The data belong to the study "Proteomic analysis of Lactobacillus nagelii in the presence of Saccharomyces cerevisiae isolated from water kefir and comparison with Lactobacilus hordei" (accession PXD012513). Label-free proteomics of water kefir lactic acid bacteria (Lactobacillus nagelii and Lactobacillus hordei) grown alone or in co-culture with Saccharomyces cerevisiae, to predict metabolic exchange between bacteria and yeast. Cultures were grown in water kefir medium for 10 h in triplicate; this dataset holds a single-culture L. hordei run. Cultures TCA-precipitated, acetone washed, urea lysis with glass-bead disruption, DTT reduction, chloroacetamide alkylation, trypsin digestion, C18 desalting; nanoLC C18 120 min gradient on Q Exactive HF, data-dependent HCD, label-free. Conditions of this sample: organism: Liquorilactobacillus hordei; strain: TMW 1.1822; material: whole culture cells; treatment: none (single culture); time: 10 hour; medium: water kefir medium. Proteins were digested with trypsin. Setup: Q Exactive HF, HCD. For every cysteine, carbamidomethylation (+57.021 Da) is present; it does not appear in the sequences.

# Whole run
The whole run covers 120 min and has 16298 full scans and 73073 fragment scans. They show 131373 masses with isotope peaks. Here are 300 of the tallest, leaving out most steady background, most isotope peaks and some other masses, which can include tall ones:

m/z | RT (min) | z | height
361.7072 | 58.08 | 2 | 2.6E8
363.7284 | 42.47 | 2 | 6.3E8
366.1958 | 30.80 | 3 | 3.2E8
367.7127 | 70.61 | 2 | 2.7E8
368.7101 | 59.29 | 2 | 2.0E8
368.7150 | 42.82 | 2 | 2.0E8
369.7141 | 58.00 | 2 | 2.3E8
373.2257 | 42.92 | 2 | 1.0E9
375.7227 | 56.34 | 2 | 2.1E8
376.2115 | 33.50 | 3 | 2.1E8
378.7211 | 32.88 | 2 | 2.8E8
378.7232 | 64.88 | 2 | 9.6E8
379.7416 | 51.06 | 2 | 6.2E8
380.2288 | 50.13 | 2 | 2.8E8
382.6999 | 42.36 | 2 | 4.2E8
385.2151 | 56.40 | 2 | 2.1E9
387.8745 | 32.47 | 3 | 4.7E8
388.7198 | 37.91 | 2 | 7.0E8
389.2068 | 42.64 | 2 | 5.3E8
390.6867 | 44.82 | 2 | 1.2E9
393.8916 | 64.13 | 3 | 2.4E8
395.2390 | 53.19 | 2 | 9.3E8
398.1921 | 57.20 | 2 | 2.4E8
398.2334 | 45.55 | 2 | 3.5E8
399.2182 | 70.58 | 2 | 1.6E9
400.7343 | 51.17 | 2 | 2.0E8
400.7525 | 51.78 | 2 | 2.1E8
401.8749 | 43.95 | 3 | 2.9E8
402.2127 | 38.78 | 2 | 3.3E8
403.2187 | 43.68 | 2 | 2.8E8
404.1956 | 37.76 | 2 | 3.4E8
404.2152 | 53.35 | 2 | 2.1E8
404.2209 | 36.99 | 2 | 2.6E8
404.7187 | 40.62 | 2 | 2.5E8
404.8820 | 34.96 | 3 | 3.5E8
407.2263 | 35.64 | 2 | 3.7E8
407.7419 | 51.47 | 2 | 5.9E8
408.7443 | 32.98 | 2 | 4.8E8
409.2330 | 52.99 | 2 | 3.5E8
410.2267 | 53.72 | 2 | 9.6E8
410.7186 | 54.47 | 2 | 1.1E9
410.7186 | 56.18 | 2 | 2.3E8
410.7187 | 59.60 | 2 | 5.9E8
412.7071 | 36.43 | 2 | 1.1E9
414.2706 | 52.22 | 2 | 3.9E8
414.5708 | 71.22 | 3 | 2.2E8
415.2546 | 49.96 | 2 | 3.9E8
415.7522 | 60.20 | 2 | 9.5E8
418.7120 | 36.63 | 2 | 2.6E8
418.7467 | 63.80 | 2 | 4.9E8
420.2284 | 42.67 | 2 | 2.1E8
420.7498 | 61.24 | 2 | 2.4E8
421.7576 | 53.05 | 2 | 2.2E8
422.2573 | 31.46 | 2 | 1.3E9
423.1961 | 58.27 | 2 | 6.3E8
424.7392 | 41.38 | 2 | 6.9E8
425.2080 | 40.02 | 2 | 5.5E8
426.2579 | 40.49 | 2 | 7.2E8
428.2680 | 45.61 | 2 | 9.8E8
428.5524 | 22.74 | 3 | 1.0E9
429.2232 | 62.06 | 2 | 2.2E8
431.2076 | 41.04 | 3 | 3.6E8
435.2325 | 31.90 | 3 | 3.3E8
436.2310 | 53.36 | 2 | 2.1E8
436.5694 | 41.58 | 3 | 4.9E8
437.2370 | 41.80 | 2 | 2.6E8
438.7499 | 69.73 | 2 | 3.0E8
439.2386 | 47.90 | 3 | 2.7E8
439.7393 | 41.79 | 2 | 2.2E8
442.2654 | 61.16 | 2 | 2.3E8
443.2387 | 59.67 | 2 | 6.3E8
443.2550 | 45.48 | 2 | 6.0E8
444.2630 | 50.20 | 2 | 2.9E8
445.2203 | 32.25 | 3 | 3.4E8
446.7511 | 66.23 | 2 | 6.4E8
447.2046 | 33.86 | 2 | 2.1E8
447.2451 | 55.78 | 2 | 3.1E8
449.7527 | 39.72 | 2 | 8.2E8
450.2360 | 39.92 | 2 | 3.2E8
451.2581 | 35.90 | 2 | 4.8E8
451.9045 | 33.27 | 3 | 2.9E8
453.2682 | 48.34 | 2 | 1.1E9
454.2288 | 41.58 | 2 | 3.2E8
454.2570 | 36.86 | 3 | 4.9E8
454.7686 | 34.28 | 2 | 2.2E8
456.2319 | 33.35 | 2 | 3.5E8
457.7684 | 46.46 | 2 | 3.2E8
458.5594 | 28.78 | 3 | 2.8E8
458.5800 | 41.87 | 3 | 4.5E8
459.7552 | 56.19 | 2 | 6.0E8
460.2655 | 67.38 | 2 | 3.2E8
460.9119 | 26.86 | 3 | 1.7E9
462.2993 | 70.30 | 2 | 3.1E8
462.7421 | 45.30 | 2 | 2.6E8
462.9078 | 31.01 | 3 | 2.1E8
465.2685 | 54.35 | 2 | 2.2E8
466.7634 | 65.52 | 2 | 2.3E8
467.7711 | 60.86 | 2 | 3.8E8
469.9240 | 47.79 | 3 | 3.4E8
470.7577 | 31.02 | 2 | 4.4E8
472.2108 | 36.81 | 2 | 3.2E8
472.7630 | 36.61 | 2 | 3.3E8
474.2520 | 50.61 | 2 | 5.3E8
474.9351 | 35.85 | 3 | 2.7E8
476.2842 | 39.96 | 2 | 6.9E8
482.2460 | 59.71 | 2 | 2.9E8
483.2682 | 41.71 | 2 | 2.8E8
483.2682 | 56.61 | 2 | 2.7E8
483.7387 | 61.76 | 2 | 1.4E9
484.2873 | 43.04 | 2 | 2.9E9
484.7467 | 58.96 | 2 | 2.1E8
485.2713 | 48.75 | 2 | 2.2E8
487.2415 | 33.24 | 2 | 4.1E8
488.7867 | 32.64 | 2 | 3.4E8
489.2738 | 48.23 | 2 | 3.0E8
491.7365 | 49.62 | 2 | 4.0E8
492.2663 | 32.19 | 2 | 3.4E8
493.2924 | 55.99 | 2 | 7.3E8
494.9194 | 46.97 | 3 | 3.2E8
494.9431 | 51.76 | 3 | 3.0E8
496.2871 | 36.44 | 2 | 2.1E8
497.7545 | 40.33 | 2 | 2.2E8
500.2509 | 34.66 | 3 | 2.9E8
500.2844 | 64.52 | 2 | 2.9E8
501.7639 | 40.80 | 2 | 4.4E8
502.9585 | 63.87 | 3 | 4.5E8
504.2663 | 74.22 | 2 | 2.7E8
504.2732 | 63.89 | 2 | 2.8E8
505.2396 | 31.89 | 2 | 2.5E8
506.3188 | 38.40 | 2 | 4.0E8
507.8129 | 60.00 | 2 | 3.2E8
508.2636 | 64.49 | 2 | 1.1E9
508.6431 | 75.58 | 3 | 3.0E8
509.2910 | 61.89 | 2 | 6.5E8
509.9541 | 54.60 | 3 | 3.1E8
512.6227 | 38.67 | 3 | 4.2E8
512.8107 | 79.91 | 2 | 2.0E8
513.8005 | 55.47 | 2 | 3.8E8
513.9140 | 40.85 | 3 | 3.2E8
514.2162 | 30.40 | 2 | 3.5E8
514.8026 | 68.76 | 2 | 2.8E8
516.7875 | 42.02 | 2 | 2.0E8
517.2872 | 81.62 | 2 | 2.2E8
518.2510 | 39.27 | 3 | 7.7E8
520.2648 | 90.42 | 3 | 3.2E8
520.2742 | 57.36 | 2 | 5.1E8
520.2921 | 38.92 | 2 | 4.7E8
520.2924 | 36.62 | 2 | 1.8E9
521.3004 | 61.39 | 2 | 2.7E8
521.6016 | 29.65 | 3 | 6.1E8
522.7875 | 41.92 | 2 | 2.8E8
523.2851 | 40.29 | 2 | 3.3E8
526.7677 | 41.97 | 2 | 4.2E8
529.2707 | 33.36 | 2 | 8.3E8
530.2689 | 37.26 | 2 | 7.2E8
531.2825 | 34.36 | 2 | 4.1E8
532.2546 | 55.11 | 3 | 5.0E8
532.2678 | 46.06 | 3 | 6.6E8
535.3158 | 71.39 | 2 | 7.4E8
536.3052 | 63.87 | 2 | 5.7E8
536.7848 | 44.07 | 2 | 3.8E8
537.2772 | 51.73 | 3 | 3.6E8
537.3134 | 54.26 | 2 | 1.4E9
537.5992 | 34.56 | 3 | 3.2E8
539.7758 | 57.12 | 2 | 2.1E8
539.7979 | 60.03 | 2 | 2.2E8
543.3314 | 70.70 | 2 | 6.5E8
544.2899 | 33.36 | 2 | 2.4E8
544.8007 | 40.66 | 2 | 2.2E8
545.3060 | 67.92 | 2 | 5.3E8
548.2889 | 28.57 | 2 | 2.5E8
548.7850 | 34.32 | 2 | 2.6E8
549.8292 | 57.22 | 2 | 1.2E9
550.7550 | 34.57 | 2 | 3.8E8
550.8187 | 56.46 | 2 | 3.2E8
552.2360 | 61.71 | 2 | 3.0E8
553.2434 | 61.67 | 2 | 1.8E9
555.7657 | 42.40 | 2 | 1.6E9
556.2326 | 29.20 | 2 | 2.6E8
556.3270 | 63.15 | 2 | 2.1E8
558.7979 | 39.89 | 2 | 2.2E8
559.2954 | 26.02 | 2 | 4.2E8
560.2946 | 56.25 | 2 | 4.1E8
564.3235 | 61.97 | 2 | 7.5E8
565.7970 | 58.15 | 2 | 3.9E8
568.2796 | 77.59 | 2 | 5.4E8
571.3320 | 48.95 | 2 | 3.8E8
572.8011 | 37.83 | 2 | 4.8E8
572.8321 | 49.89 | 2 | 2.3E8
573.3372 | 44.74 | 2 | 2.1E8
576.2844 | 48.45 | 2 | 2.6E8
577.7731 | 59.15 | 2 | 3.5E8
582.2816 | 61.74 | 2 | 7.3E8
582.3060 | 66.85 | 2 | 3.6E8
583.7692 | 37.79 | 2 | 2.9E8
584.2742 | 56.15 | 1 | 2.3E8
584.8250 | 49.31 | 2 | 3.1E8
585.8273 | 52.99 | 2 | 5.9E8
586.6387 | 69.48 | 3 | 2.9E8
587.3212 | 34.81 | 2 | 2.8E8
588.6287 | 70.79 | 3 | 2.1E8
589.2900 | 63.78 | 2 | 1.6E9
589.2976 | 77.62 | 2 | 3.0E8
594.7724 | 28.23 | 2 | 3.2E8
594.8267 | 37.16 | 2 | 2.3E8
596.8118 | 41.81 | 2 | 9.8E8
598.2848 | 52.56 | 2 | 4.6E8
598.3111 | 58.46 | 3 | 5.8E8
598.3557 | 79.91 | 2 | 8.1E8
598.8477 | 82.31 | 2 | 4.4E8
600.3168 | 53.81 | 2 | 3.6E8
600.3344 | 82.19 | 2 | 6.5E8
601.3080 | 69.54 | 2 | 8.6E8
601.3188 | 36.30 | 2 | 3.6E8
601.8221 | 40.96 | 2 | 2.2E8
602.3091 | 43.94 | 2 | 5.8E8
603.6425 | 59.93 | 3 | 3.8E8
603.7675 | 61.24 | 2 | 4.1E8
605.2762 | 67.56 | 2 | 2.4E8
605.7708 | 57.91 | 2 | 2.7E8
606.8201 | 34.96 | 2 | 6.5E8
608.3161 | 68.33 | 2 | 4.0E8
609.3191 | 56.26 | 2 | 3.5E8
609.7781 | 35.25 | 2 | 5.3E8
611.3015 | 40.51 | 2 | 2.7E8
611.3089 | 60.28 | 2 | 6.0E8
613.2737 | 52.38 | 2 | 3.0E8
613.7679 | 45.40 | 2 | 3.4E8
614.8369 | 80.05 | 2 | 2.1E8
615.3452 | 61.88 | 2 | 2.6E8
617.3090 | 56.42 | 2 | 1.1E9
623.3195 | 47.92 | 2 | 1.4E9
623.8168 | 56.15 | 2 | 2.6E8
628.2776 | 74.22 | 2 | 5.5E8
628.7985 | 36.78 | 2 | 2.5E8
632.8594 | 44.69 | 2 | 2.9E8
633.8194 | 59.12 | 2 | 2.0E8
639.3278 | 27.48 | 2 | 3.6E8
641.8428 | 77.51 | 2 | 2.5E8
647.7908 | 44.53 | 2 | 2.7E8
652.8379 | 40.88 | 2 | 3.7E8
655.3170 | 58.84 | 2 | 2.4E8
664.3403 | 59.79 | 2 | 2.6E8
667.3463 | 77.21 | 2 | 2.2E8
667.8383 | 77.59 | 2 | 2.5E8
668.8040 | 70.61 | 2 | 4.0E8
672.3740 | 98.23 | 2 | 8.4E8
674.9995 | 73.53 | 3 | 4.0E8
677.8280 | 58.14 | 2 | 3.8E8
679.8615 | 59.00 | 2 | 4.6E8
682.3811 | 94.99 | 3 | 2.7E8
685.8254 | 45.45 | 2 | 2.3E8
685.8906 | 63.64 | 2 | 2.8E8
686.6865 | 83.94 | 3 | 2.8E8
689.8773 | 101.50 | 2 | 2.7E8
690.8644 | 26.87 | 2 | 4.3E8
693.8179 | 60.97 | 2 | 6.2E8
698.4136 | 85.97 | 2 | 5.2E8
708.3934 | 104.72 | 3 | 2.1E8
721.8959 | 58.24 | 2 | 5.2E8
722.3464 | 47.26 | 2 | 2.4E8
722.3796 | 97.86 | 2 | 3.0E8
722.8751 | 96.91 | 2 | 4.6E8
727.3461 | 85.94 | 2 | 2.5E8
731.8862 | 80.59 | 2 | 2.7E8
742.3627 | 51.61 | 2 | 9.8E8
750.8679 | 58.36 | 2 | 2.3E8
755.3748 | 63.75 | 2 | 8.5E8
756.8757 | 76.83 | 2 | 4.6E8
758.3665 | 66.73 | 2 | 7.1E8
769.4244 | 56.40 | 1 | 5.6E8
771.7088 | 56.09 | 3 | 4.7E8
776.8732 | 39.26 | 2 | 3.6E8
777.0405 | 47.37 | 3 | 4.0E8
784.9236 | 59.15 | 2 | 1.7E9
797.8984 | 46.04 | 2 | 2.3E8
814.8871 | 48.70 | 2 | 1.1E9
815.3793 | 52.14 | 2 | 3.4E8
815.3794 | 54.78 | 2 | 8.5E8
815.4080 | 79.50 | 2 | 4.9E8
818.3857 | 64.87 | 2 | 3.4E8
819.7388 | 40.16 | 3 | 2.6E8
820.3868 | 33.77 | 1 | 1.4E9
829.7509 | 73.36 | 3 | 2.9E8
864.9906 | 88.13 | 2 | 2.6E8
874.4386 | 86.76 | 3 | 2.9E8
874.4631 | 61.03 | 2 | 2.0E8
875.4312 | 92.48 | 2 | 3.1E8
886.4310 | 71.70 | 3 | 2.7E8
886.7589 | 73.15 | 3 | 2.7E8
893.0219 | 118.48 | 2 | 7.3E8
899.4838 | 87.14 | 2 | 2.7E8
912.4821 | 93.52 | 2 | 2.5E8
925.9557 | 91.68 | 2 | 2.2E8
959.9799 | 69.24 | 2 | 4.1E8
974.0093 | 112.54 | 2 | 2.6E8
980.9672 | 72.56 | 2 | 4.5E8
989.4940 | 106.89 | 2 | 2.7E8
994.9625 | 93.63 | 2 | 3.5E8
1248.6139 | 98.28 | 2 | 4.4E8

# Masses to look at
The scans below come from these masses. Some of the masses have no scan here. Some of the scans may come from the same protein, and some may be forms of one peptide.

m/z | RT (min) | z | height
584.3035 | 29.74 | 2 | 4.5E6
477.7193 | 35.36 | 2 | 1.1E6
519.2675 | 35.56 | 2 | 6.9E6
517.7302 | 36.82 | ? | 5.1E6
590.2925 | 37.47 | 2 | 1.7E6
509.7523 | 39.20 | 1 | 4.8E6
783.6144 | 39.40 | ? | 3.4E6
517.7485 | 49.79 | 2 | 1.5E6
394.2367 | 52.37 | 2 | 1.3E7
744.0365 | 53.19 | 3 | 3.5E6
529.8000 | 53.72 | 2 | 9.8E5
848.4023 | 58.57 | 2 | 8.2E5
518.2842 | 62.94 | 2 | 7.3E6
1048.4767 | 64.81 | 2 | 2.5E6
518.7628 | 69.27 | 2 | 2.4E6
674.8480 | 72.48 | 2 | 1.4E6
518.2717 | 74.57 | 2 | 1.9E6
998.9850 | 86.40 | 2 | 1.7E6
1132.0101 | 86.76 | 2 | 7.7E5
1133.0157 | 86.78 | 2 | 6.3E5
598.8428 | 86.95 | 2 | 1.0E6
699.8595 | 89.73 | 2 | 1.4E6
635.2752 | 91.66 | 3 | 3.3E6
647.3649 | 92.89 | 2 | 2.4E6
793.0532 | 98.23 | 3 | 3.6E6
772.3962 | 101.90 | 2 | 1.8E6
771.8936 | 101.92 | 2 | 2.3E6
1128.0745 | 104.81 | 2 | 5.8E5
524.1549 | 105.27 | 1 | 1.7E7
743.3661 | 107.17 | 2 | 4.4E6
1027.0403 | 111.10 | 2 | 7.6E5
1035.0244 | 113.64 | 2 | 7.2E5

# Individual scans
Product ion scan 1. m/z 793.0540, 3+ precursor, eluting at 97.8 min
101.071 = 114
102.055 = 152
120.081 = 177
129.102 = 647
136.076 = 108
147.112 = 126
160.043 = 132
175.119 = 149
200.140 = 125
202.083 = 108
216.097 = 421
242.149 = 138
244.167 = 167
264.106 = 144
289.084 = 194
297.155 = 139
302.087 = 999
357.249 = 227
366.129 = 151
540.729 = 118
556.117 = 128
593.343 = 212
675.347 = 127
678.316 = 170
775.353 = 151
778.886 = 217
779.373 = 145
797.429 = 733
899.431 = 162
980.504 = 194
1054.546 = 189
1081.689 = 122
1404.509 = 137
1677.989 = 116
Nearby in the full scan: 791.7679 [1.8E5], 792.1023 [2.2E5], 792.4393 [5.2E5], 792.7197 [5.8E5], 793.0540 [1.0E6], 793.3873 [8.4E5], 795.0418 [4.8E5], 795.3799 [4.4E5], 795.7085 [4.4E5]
Assigned peaks: no ion series assigned
Leading candidate: not identified

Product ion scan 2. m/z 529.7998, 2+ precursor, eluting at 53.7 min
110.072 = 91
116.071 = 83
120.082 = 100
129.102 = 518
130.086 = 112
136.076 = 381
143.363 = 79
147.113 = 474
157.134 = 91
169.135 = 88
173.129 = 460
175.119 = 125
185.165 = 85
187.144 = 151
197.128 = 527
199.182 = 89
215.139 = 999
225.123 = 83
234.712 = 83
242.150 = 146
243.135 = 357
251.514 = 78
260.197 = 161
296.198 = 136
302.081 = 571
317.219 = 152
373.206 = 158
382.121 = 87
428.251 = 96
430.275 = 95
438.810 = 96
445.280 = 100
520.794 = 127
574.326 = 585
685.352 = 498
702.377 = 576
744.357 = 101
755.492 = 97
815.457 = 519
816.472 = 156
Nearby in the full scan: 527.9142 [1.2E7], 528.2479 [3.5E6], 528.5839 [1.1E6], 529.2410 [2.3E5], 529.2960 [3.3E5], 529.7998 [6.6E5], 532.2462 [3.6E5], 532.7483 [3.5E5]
Assigned peaks: y1-H2O+ at 129.102 | y1-NH3+ at 130.086 | y1+ at 147.113 | a2+ at 215.139 | b2-H2O+ at 225.123 | internal-LQ at 242.150 | b2+ at 243.135 | y2+ at 260.197 | y3+ at 317.219 | y4-NH3+ at 428.251 | y4+ at 445.280 | p-NH3++ at 520.794 | y5+ at 574.326 | y6-NH3+ at 685.352 | y6+ at 702.377 | y7+ at 815.457
Leading candidate: ELLQEQGLK at M+1 (99%)

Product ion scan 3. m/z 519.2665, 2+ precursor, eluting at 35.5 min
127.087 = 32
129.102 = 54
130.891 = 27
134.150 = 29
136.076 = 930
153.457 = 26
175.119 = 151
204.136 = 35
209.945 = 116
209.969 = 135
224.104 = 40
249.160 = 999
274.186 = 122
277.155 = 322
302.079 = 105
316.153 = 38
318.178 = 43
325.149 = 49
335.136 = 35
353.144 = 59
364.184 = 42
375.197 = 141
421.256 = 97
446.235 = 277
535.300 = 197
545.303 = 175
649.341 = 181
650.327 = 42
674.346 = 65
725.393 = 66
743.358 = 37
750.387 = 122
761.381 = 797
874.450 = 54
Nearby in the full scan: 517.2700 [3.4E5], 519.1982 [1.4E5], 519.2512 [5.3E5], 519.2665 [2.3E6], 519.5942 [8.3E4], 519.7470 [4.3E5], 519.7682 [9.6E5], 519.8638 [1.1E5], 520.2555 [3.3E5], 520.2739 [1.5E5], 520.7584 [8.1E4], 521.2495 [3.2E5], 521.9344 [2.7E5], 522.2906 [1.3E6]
Assigned peaks: y1-H2O+ at 129.102 | Imm-Y at 136.076 | y2+ at 204.136 | a2+ at 249.160 | b2+ at 277.155 | y3+ at 318.178 | b3+ at 364.184 | y4+ at 375.197 | y5+ at 446.235 | y6+ at 545.303 | y7+ at 674.346 | y8-H2O+ at 743.358 | y8+ at 761.381 | y9+ at 874.450
Leading candidate: YLSEVAGNGK (99%)

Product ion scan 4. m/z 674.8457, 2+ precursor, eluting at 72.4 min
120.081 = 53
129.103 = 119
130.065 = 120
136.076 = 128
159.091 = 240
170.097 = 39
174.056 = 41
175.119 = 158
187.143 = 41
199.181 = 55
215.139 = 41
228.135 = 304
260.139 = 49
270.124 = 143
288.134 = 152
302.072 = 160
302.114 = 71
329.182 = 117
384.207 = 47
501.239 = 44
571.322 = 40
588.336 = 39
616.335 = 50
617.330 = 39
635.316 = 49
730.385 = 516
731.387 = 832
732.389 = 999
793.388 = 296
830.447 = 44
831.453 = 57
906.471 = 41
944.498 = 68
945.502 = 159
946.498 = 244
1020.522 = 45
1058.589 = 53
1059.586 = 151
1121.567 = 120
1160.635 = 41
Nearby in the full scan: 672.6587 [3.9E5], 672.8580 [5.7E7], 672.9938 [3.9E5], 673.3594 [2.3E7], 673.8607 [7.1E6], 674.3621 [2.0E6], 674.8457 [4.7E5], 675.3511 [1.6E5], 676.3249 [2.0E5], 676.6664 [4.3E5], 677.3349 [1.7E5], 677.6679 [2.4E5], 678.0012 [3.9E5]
Assigned peaks: y1+ at 175.119 | b2+ at 228.135 | b3+ at 329.182 | y5+ at 635.316 | y7+ at 793.388 | y8+ at 906.471 | y9+ at 1020.522 | y10+ at 1121.567
Leading candidate: INTNISAMDTLR (99%)

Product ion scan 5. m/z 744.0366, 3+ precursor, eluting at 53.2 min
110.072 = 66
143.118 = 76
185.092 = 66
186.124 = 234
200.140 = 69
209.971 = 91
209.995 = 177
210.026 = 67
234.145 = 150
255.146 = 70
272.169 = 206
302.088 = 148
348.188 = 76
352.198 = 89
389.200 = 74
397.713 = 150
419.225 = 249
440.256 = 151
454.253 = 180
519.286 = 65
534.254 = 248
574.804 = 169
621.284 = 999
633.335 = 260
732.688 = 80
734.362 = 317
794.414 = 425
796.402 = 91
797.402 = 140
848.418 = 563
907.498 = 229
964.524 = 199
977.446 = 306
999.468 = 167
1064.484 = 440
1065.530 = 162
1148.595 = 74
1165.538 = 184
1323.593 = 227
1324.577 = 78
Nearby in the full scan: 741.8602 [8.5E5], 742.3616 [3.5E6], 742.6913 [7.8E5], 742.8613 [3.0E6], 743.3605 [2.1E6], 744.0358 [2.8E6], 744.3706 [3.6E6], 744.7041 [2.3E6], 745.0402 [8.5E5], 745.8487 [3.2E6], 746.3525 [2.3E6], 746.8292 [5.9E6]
Assigned peaks: Imm-H at 110.072 | y2+ at 234.145 | y3+ at 348.188 | b3+ at 352.198 | b7-NH3++ at 389.200 | b7++ at 397.713 | y4+ at 419.225 | b8++ at 454.253 | y5+ at 534.254 | b11-H2O++ at 574.804 | y6+ at 621.284 | y7+ at 734.362 | b7+ at 794.414 | b15-H2O++ at 796.402 | y8+ at 848.418 | b8+ at 907.498 | b9+ at 964.524 | y9+ at 977.446 | y19-H2O++ at 999.468 | y10+ at 1064.484 | b11-H2O+ at 1148.595 | y11+ at 1165.538 | y13+ at 1323.593
Leading candidate: LTHTINNLGTTSENLSDANSK (99%)

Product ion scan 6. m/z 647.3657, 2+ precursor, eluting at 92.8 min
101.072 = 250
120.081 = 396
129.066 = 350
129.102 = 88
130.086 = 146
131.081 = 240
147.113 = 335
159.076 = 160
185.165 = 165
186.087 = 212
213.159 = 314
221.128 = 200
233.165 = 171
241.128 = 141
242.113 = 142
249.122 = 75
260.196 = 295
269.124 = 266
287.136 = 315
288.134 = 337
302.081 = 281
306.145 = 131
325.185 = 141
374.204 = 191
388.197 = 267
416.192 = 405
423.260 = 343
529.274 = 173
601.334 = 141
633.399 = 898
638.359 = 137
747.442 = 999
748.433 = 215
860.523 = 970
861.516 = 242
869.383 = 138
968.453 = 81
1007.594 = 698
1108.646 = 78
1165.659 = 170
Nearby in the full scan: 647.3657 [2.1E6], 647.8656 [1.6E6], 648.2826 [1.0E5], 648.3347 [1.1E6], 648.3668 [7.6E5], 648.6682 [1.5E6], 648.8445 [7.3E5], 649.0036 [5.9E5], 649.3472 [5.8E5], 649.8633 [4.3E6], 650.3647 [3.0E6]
Assigned peaks: a2+ at 101.072 | Imm-F at 120.081 | b2+ at 129.066 | y1-H2O+ at 129.102 | y1-NH3+ at 130.086 | internal-GT-CO at 131.081 | y1+ at 147.113 | internal-GT at 159.076 | b3+ at 186.087 | internal-TF-CO at 221.128 | internal-TF at 249.122 | y2+ at 260.196 | b4-H2O+ at 269.124 | b4+ at 287.136 | internal-GTF-H2O at 288.134 | internal-GTF at 306.145 | internal-INP at 325.185 | b5-H2O+ at 416.192 | y3+ at 423.260 | b6-H2O+ at 529.274 | y5+ at 633.399 | p-H2O++ at 638.359 | y6+ at 747.442 | y7+ at 860.523 | y8+ at 1007.594 | y9+ at 1108.646 | y10+ at 1165.659
Leading candidate: GAGTFINPLYLK (99%)

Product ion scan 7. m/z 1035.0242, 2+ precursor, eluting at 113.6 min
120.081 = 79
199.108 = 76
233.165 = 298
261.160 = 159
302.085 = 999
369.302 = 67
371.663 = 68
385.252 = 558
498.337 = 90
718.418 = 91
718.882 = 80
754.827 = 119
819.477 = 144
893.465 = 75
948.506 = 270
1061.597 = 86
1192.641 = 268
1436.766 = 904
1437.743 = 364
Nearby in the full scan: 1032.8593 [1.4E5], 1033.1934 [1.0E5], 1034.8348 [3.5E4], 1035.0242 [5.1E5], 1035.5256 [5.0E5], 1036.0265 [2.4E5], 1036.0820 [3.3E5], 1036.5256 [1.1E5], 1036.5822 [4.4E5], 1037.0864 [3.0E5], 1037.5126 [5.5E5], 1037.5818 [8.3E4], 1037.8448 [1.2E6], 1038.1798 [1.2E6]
Assigned peaks: Imm-F at 120.081 | a2+ at 233.165 | b2+ at 261.160 | y3+ at 385.252 | y4+ at 498.337 | y6+ at 718.418 | y12++ at 718.882 | y7+ at 819.477 | y8+ at 948.506 | y9+ at 1061.597 | y10+ at 1192.641 | y12+ at 1436.766
Leading candidate: LFEDQPFMIETGYIPIR (99%)

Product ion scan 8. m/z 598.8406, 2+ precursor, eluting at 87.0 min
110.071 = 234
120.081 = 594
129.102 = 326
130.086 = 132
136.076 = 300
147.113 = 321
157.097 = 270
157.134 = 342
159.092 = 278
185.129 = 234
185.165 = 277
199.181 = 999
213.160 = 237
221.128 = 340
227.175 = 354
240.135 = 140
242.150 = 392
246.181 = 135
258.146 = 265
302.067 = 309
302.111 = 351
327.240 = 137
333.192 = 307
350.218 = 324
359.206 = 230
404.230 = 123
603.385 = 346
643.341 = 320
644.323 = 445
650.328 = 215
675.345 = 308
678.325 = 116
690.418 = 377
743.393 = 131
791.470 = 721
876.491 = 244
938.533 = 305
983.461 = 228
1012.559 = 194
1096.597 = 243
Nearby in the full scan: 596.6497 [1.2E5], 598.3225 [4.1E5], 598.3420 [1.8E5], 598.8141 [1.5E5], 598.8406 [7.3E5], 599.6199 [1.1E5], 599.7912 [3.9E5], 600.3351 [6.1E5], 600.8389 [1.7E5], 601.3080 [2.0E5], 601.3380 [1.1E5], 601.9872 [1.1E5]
Assigned peaks: Imm-F at 120.081 | a2+ at 129.102 | y1-NH3+ at 130.086 | y1+ at 147.113 | b2+ at 157.097 | b3-H2O+ at 240.135 | y2+ at 246.181 | b3+ at 258.146 | y5+ at 603.385 | y6+ at 690.418 | y7+ at 791.470 | y8+ at 938.533 | y10+ at 1096.597
Leading candidate: VGTFTSPFIVK at M+1 (99%)

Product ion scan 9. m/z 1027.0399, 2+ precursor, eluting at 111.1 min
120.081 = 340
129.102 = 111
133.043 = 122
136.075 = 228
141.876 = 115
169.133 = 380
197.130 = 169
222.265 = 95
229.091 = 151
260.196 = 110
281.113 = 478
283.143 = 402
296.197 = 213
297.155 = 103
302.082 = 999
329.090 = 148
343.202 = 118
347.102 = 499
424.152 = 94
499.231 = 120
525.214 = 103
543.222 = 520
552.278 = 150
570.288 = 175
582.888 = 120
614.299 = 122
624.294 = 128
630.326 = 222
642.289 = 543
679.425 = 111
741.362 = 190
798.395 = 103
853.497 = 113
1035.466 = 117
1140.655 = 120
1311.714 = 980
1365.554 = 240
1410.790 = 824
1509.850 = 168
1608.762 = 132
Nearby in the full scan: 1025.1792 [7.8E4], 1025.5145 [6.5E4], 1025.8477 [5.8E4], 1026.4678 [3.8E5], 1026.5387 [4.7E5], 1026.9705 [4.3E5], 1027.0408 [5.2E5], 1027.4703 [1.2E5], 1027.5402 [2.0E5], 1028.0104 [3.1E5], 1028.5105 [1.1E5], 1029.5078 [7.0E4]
Assigned peaks: y1-H2O+ at 129.102 | Imm-C(cam) at 133.043 | internal-PV-CO at 169.133 | internal-PV at 197.130 | y2+ at 260.196 | internal-PVV at 296.197 | b3-H2O+ at 329.090 | b3+ at 347.102 | b5-H2O+ at 525.214 | b5+ at 543.222 | a6+ at 614.299 | b6+ at 642.289 | b7+ at 741.362 | b8+ at 798.395 | y16++ at 853.497 | y10+ at 1140.655 | y12+ at 1311.714 | y13+ at 1410.790 | y14+ at 1509.850
Leading candidate: EGCPVVVGNIPEEALEVIK at M+1 (90%)

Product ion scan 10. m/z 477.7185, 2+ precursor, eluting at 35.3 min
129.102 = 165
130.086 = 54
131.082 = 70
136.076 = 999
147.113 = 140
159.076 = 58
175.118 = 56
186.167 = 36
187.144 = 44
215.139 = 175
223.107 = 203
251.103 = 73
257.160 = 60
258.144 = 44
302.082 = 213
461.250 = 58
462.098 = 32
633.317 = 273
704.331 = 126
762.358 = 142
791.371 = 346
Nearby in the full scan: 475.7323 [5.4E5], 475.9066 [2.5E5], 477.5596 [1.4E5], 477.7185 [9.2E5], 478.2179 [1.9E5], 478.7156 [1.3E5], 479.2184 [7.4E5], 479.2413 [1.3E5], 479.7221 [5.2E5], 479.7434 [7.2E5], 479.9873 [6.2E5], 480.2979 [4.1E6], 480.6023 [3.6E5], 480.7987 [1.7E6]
Assigned peaks: y1-H2O+ at 129.102 | y1-NH3+ at 130.086 | Imm-Y at 136.076 | y1+ at 147.113 | a2+ at 223.107 | b2+ at 251.103 | y2-H2O+ at 257.160 | y2-NH3+ at 258.144 | y3+ at 461.250 | y5+ at 704.331 | y6+ at 791.371
Leading candidate: YSENWQK (80%)

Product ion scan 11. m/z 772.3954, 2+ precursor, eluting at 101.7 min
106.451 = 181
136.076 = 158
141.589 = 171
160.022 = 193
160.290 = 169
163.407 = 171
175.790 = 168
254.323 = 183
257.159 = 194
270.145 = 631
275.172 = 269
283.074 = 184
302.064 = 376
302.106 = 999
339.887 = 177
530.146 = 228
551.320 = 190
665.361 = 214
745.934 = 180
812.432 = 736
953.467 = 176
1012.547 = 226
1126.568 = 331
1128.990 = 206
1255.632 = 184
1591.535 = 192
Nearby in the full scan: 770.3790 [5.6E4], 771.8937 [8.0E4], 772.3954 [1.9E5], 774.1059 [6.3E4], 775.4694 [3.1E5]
Assigned peaks: Imm-Y at 136.076 | y2-H2O+ at 257.159 | b3-H2O+ at 270.145 | y2+ at 275.172 | y4+ at 551.320 | y5+ at 665.361 | y6+ at 812.432 | y8+ at 1012.547 | y10+ at 1255.632
Leading candidate: SSIENSIFNYLQK at M+1 (99%)

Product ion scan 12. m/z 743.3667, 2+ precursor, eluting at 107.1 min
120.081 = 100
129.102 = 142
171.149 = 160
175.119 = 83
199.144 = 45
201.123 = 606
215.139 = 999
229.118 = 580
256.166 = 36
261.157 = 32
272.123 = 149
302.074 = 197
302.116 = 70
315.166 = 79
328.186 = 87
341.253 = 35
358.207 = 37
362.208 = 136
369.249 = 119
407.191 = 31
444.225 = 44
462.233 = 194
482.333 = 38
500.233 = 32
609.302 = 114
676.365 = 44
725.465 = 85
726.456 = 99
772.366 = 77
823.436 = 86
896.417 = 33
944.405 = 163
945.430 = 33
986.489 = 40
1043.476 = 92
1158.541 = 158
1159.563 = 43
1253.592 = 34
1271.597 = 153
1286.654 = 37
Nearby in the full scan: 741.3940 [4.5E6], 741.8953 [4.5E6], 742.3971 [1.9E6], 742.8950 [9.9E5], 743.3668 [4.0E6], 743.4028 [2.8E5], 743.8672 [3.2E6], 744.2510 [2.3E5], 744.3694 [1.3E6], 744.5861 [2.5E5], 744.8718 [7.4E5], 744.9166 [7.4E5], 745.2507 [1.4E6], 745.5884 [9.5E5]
Assigned peaks: Imm-F at 120.081 | a2+ at 201.123 | y2+ at 215.139 | b2+ at 229.118 | internal-VGD at 272.123 | internal-GEK at 315.166 | b3+ at 328.186 | y3+ at 362.208 | internal-FGEK at 462.233 | b5+ at 500.233 | y6+ at 676.365 | y7+ at 823.436 | y8+ at 986.489 | y10+ at 1158.541 | b11-H2O+ at 1253.592 | b11+ at 1271.597
Leading candidate: DIVGDYFGEKFPV (99%)

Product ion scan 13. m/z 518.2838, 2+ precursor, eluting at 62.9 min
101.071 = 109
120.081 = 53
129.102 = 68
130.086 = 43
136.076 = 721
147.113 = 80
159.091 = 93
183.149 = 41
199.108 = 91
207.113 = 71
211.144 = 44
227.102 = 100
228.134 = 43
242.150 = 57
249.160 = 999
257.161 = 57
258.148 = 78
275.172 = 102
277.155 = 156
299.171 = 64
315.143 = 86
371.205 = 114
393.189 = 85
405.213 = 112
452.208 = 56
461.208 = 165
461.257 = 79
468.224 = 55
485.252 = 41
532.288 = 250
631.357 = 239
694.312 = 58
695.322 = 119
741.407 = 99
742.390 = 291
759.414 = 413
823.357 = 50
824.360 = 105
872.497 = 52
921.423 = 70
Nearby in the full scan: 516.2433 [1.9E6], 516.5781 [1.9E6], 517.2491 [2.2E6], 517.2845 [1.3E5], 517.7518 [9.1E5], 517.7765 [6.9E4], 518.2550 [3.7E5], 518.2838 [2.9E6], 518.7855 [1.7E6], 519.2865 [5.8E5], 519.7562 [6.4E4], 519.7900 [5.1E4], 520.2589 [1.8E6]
Assigned peaks: Imm-Q at 101.071 | y1-H2O+ at 129.102 | y1-NH3+ at 130.086 | Imm-Y at 136.076 | y1+ at 147.113 | Imm-W at 159.091 | internal-QV at 228.134 | internal-IQ at 242.150 | a2+ at 249.160 | y2-H2O+ at 257.161 | y2-NH3+ at 258.148 | y2+ at 275.172 | b2+ at 277.155 | internal-QVA at 299.171 | internal-WQ at 315.143 | b3+ at 405.213 | internal-QVAW at 485.252 | y4+ at 532.288 | y5+ at 631.357 | y6-NH3+ at 742.390 | y6+ at 759.414 | y7+ at 872.497
Leading candidate: YIQVAWQK (99%)

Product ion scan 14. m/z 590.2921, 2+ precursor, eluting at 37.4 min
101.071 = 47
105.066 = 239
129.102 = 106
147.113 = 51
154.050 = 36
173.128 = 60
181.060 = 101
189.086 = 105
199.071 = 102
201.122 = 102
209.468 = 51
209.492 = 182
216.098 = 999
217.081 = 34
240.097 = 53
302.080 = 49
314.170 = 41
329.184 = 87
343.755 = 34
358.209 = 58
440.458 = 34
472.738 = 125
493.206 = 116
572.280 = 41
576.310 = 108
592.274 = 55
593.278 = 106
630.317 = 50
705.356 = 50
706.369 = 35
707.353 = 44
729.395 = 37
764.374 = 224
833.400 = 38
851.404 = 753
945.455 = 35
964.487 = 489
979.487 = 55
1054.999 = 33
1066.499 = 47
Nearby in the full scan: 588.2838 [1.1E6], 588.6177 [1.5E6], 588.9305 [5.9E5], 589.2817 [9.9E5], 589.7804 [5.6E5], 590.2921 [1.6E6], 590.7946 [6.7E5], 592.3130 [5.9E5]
Assigned peaks: Imm-Q at 101.071 | internal-IS-CO at 173.128 | b2-NH3+ at 199.071 | internal-IS at 201.122 | b2+ at 216.098 | b3+ at 329.184 | y5+ at 576.310 | y6+ at 707.353 | y7+ at 764.374 | y8-H2O+ at 833.400 | y8+ at 851.404 | y9+ at 964.487
Leading candidate: SQISGMTQATR (99%)

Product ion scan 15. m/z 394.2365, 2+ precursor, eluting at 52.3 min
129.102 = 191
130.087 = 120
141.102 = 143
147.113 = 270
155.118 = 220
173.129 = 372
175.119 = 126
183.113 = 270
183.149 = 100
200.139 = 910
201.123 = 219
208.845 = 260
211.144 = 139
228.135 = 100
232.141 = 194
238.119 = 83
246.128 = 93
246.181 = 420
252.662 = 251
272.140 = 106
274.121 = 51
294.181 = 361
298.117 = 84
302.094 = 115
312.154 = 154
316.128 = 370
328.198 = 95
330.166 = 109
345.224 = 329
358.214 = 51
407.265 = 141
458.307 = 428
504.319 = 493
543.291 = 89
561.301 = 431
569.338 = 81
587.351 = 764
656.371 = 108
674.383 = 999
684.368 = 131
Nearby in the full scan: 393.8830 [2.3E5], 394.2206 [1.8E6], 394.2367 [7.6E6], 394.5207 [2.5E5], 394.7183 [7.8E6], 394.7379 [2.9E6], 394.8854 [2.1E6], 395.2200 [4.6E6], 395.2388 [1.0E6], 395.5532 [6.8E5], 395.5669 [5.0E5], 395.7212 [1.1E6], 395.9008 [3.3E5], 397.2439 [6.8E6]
Assigned peaks: a2+ at 173.129 | y1+ at 175.119 | b2-H2O+ at 183.113 | b2+ at 201.123 | y2+ at 232.141 | y5++ at 294.181 | b3-H2O+ at 312.154 | y3-NH3+ at 328.198 | b3+ at 330.166 | y3+ at 345.224 | y4+ at 458.307 | y5-H2O+ at 569.338 | y5+ at 587.351 | y6-H2O+ at 656.371 | y6+ at 674.383
Leading candidate: LSEILGR (99%)

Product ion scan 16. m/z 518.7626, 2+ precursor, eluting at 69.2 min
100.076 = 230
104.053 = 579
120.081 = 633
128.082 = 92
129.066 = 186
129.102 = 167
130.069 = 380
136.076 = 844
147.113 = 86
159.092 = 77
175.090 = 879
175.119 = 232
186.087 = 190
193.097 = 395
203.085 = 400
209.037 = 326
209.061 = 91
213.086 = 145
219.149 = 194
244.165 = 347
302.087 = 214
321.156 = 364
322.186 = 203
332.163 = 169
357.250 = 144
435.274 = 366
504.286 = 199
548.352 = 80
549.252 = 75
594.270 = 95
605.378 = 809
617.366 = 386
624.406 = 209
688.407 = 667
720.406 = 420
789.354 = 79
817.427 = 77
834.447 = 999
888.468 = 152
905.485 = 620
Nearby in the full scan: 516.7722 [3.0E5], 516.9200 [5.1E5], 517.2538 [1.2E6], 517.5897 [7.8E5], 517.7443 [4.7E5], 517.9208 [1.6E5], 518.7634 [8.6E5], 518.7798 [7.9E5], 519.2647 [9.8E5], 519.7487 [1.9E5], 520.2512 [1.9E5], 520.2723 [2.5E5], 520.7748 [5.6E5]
Assigned peaks: Imm-M at 104.053 | Imm-F at 120.081 | a2+ at 175.090 | y1+ at 175.119 | b2+ at 203.085 | y2+ at 322.186 | y3+ at 435.274 | y4+ at 548.352 | y5+ at 605.378 | y6+ at 720.406 | y7-NH3+ at 817.427 | y7+ at 834.447 | y8-NH3+ at 888.468 | y8+ at 905.485
Leading candidate: MANDGIIFR (90%)
Probably mixed in: AGGYAIM(ox)LPK (2+, m/z 518.78): b2+ at 129.066 | y1+ at 147.113 | b3+ at 186.087 | y2+ at 244.165 | y3+ at 357.250 | y4+ at 504.286 | y5+ at 617.366 | y6+ at 688.407

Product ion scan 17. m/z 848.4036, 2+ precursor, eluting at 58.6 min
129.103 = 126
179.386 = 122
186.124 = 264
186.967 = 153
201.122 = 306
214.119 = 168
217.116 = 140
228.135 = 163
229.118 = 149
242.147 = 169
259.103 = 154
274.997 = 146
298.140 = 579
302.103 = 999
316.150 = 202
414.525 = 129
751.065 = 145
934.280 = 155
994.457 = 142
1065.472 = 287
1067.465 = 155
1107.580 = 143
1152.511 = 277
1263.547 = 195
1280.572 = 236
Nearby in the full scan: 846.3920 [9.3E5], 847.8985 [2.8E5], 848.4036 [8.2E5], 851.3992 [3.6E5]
Assigned peaks: a2+ at 201.122 | internal-VQ at 228.135 | b2+ at 229.118 | b3-H2O+ at 298.140 | b3+ at 316.150 | y10+ at 1065.472 | y11+ at 1152.511 | y12-NH3+ at 1263.547 | y12+ at 1280.572
Leading candidate: DLSVQSANSTLSDSDR at M+1 (90%)

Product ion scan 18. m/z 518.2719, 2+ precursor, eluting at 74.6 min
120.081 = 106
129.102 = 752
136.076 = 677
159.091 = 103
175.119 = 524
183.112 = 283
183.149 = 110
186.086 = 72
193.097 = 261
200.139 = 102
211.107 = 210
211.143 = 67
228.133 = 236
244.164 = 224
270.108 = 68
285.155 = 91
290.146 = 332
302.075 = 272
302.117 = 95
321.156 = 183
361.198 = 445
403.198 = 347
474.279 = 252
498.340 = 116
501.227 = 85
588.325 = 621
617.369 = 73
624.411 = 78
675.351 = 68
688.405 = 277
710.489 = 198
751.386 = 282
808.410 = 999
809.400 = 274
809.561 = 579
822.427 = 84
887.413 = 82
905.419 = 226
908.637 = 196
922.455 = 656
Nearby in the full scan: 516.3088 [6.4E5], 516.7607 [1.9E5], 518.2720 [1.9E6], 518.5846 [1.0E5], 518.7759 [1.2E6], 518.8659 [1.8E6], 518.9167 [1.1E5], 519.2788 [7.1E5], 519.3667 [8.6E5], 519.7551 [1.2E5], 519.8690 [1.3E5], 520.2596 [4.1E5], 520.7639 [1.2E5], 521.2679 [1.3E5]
Assigned peaks: Imm-Y at 136.076 | Imm-W at 159.091 | y1+ at 175.119 | a2+ at 200.139 | b2-NH3+ at 211.107 | b2+ at 228.133 | b3+ at 285.155 | y2+ at 361.198 | y3+ at 474.279 | y4+ at 588.325 | b6+ at 675.351 | y5+ at 751.386 | y6+ at 808.410 | y7-NH3+ at 905.419 | y7+ at 922.455
Leading candidate: LNGYNLWR (99%)

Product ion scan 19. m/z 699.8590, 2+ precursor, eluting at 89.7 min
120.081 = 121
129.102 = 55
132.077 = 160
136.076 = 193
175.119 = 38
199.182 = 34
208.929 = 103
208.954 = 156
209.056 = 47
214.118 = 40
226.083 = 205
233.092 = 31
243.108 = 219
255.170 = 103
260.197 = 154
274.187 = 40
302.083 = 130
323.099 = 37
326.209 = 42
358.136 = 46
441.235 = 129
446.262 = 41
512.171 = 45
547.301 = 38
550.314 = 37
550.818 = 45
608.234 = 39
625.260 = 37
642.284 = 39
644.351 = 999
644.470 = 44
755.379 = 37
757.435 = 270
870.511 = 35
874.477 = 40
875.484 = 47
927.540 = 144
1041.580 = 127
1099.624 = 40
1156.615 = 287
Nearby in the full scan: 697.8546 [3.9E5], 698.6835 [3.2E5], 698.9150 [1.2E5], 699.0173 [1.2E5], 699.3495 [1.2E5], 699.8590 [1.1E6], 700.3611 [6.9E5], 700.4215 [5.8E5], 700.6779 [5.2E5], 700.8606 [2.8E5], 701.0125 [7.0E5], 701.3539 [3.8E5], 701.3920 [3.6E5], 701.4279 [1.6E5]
Assigned peaks: y1+ at 175.119 | b2-NH3+ at 226.083 | b2+ at 243.108 | y2+ at 274.187 | b3+ at 358.136 | b5-NH3+ at 512.171 | y4+ at 547.301 | b6-NH3+ at 625.260 | b6+ at 642.284 | y5+ at 644.351 | y6+ at 757.435 | y7+ at 870.511 | y8+ at 927.540 | y9+ at 1041.580 | y10+ at 1156.615
Leading candidate: NQDNGLIPSWVR (99%)

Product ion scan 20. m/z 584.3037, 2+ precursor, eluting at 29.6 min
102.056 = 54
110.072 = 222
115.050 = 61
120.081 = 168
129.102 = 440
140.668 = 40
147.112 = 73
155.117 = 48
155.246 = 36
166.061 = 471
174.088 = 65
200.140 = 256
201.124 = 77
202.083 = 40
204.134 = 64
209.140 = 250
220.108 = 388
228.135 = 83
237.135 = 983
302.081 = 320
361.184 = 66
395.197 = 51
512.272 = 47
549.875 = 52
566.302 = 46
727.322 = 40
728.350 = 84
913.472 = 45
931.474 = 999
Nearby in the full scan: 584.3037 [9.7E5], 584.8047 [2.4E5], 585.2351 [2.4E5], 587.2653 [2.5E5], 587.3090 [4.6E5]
Assigned peaks: Imm-E at 102.056 | Imm-H at 110.072 | y1-H2O+ at 129.102 | y1+ at 147.112 | y2+ at 204.134 | a2+ at 209.140 | b2+ at 237.135 | internal-PLTEA at 512.272 | y9-H2O+ at 913.472 | y9+ at 931.474
Leading candidate: VHPLTEATDGK (70%)

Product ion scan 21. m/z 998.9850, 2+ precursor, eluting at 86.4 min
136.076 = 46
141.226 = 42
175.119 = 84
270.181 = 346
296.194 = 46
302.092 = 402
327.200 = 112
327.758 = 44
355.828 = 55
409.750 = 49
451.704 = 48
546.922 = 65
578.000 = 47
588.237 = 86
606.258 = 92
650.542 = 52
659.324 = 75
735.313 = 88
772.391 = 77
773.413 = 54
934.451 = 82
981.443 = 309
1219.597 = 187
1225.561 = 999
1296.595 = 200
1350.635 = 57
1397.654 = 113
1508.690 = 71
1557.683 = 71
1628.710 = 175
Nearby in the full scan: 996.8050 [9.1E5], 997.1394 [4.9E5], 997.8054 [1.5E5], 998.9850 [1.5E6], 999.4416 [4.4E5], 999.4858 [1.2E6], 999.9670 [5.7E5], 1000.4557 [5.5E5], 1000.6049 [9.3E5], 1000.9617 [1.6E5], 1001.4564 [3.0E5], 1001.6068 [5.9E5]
Assigned peaks: Imm-Y at 136.076 | y1+ at 175.119 | b3+ at 270.181 | internal-GVVA at 327.200 | b8+ at 772.391 | y8+ at 981.443 | y10+ at 1225.561 | y11+ at 1296.595 | y12+ at 1397.654 | y13+ at 1557.683 | y14+ at 1628.710
Leading candidate: IGVVACTAPFPATYEMNR (90%)

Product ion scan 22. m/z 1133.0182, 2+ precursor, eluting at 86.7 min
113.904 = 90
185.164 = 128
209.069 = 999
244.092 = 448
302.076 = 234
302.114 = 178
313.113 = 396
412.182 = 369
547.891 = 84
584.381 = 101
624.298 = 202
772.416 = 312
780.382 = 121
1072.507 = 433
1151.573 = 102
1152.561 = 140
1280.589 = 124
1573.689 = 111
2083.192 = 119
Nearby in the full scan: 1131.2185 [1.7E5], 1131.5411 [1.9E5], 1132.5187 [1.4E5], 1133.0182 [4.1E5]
Assigned peaks: b2+ at 244.092 | b3-H2O+ at 313.113 | b4-H2O+ at 412.182 | y5+ at 624.298 | y7+ at 780.382 | y11+ at 1151.573 | y12+ at 1280.589
Leading candidate: NESVFNYEEGSNLGVTDNFK at M+2 (85%)

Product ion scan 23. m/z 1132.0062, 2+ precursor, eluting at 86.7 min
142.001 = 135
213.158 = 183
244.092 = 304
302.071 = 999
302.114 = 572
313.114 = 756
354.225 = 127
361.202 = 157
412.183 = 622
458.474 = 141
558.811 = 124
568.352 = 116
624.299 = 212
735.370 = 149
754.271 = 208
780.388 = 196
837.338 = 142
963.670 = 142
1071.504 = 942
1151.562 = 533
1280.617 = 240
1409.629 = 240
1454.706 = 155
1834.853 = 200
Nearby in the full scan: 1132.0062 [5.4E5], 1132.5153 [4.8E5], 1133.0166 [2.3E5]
Assigned peaks: b2+ at 244.092 | b3-H2O+ at 313.114 | b4-H2O+ at 412.183 | y5+ at 624.299 | y7+ at 780.388 | b7-NH3+ at 837.338 | y11+ at 1151.562 | y12+ at 1280.617 | y13+ at 1409.629
Leading candidate: NESVFNYEEGSNLGVTDNFK (90%)

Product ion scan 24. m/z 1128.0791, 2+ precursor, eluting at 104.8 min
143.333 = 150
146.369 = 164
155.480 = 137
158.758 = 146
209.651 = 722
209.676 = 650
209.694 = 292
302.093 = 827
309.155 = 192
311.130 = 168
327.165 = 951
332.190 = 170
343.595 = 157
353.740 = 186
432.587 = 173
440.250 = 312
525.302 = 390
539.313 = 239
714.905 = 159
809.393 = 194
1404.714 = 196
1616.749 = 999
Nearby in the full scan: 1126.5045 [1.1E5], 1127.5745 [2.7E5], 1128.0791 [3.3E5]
Assigned peaks: no ion series assigned
Leading candidate: no peptide assigned

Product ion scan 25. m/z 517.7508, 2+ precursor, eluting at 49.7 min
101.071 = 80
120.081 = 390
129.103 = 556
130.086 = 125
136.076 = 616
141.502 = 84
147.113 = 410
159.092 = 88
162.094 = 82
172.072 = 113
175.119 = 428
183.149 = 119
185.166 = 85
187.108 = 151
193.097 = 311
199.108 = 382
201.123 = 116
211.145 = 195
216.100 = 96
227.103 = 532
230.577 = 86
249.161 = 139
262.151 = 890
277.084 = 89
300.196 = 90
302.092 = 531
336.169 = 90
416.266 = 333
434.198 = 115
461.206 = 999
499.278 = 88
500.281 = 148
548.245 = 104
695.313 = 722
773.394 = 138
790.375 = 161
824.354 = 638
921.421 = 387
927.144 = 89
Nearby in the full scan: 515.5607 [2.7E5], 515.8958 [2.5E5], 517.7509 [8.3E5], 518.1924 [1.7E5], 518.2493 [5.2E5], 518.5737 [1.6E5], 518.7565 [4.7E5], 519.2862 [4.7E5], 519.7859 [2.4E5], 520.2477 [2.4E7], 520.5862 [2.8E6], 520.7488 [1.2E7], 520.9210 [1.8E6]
Assigned peaks: Imm-F at 120.081 | internal-NG at 172.072 | y1+ at 175.119 | a2+ at 183.149 | internal-PE-CO at 199.108 | b2+ at 211.145 | internal-PE at 227.103 | y2+ at 262.151 | y4+ at 434.198 | y8++ at 461.206 | y5+ at 548.245 | y6+ at 695.313 | y7+ at 824.354 | y8+ at 921.421
Leading candidate: LPEFNGDSR (99%)

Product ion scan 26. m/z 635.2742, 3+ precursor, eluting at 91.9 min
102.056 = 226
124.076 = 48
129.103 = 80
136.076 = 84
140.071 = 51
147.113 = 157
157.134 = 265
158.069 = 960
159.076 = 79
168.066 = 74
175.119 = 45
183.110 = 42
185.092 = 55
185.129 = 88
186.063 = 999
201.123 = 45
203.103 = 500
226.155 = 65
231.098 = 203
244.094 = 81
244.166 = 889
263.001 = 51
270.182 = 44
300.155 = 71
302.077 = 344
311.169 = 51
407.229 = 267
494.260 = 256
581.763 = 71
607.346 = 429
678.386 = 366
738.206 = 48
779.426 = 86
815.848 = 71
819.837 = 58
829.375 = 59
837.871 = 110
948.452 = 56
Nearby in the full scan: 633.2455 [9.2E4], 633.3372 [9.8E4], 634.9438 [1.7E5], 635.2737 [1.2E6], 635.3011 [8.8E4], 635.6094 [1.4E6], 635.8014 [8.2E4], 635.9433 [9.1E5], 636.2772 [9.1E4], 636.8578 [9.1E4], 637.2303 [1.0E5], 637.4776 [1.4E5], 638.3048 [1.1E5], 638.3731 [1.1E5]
Assigned peaks: no ion series assigned
Leading candidate: no reliable match

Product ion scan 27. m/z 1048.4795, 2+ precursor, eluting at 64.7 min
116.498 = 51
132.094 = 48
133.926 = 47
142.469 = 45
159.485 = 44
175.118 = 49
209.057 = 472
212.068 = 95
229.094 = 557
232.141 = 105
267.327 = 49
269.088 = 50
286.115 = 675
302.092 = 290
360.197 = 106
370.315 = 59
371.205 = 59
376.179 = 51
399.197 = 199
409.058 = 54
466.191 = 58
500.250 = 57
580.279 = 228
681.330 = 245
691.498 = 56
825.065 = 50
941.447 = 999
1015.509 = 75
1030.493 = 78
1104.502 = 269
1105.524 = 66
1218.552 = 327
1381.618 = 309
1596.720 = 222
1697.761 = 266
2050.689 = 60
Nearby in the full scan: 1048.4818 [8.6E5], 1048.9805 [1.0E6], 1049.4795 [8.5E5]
Assigned peaks: no ion series assigned
Leading candidate: none found

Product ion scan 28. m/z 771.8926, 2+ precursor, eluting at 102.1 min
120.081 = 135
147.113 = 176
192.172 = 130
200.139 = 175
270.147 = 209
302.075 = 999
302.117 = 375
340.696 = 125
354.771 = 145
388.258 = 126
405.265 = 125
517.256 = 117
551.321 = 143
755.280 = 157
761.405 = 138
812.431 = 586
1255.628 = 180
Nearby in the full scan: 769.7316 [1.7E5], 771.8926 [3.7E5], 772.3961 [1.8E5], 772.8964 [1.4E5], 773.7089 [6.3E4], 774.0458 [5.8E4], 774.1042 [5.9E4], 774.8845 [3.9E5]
Assigned peaks: Imm-F at 120.081 | y1+ at 147.113 | b3-H2O+ at 270.147 | y3+ at 388.258 | y4+ at 551.321 | y6+ at 812.431 | y10+ at 1255.628
Leading candidate: SSIENSIFNYLQK (90%)

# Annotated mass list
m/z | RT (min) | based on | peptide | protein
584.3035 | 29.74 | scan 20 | VHPLTEATDGK (uncertain) | Multifunctional 2',3'-cyclic-nucleotide 2'-phosphodiesterase/5'-nucleotidase/3'-nucleotidase (A0A3S6QQ33), if the peptide is right
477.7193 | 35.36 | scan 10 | YSENWQK (uncertain) | tetrahydrofolate synthase (A0A3S6QPG1), if the peptide is right
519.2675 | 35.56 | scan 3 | YLSEVAGNGK | Uncharacterized protein (A0A3Q8CN32)
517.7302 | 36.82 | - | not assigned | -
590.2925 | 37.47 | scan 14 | SQISGMTQATR | Flagellin (A0A3Q8CEH5)
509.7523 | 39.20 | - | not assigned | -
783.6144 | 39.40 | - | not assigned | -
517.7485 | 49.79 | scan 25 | LPEFNGDSR | Multifunctional 2',3'-cyclic-nucleotide 2'-phosphodiesterase/5'-nucleotidase/3'-nucleotidase (A0A3S6QQ33)
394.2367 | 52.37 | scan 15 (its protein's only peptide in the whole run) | LSEILGR | YggT family protein (A0A3S6QPR7) (rests on one peptide)
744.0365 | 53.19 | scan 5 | LTHTINNLGTTSENLSDANSK | Flagellin (A0A3Q8CEH5)
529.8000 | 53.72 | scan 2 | ELLQEQGLK at M+1 | tetrahydrofolate synthase (A0A3S6QPG1)
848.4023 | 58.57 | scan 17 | DLSVQSANSTLSDSDR at M+1 | Flagellin (A0A3Q8CEH5)
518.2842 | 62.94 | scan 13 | YIQVAWQK | Uncharacterized protein (A0A3Q8CN32)
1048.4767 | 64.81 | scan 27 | not assigned | -
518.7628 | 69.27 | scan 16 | MANDGIIFR | GntR family transcriptional regulator (A0A3Q8CY22)
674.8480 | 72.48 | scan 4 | INTNISAMDTLR | Flagellin (A0A3Q8CEH5)
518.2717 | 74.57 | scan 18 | LNGYNLWR | Multifunctional 2',3'-cyclic-nucleotide 2'-phosphodiesterase/5'-nucleotidase/3'-nucleotidase (A0A3S6QQ33)
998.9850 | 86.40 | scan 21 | IGVVACTAPFPATYEMNR | Multifunctional 2',3'-cyclic-nucleotide 2'-phosphodiesterase/5'-nucleotidase/3'-nucleotidase (A0A3S6QQ33)
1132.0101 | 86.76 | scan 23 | NESVFNYEEGSNLGVTDNFK | GntR family transcriptional regulator (A0A3Q8CY22)
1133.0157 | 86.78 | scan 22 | NESVFNYEEGSNLGVTDNFK at M+2 | GntR family transcriptional regulator (A0A3Q8CY22)
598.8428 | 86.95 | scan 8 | VGTFTSPFIVK at M+1 | tetrahydrofolate synthase (A0A3S6QPG1)
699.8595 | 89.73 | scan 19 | NQDNGLIPSWVR | Multifunctional 2',3'-cyclic-nucleotide 2'-phosphodiesterase/5'-nucleotidase/3'-nucleotidase (A0A3S6QQ33)
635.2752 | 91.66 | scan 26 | not assigned | -
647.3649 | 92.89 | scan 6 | GAGTFINPLYLK | GntR family transcriptional regulator (A0A3Q8CY22)
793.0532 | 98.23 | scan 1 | not assigned | -
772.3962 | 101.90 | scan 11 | SSIENSIFNYLQK at M+1 | GntR family transcriptional regulator (A0A3Q8CY22)
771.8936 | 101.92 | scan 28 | SSIENSIFNYLQK | GntR family transcriptional regulator (A0A3Q8CY22)
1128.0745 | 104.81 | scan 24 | not assigned | -
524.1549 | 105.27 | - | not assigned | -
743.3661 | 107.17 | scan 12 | DIVGDYFGEKFPV | Multifunctional 2',3'-cyclic-nucleotide 2'-phosphodiesterase/5'-nucleotidase/3'-nucleotidase (A0A3S6QQ33)
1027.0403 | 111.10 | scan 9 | EGCPVVVGNIPEEALEVIK at M+1 | tetrahydrofolate synthase (A0A3S6QPG1)
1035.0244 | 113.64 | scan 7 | LFEDQPFMIETGYIPIR | GntR family transcriptional regulator (A0A3Q8CY22)

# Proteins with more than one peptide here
- Scans 2, 8 and 9: 3 peptides of tetrahydrofolate synthase (BSQ49_04660, A0A3S6QPG1, Liquorilactobacillus hordei). These scans cover residues 62-81 and 197-215 of its 436 residues. Scan 10 may belong here too.
- Scans 3 and 13: 2 peptides of Uncharacterized protein (BSQ49_12565, A0A3Q8CN32, Liquorilactobacillus hordei). These scans cover residues 23-40 of its 71 residues.
- Scans 4, 5, 14 and 17: 4 peptides of Flagellin (BSQ49_10770, A0A3Q8CEH5, Liquorilactobacillus hordei). These scans cover residues 3-14, 54-64, 92-107 and 288-308 of its 351 residues.
- Scans 6, 7, 11, 16, 22, 23 and 28: 5 peptides of GntR family transcriptional regulator (BSQ49_09975, A0A3Q8CY22, Liquorilactobacillus hordei). These scans cover residues 51-59, 62-93, 135-151 and 159-171 of its 241 residues.
- Scans 12, 18, 19, 21 and 25: 5 peptides of Multifunctional 2',3'-cyclic-nucleotide 2'-phosphodiesterase/5'-nucleotidase/3'-nucleotidase (BSQ49_08255, A0A3S6QQ33, Liquorilactobacillus hordei). These scans cover residues 110-121, 134-151, 254-262, 350-357 and 447-459 of its 459 residues. Scan 20 may belong here too.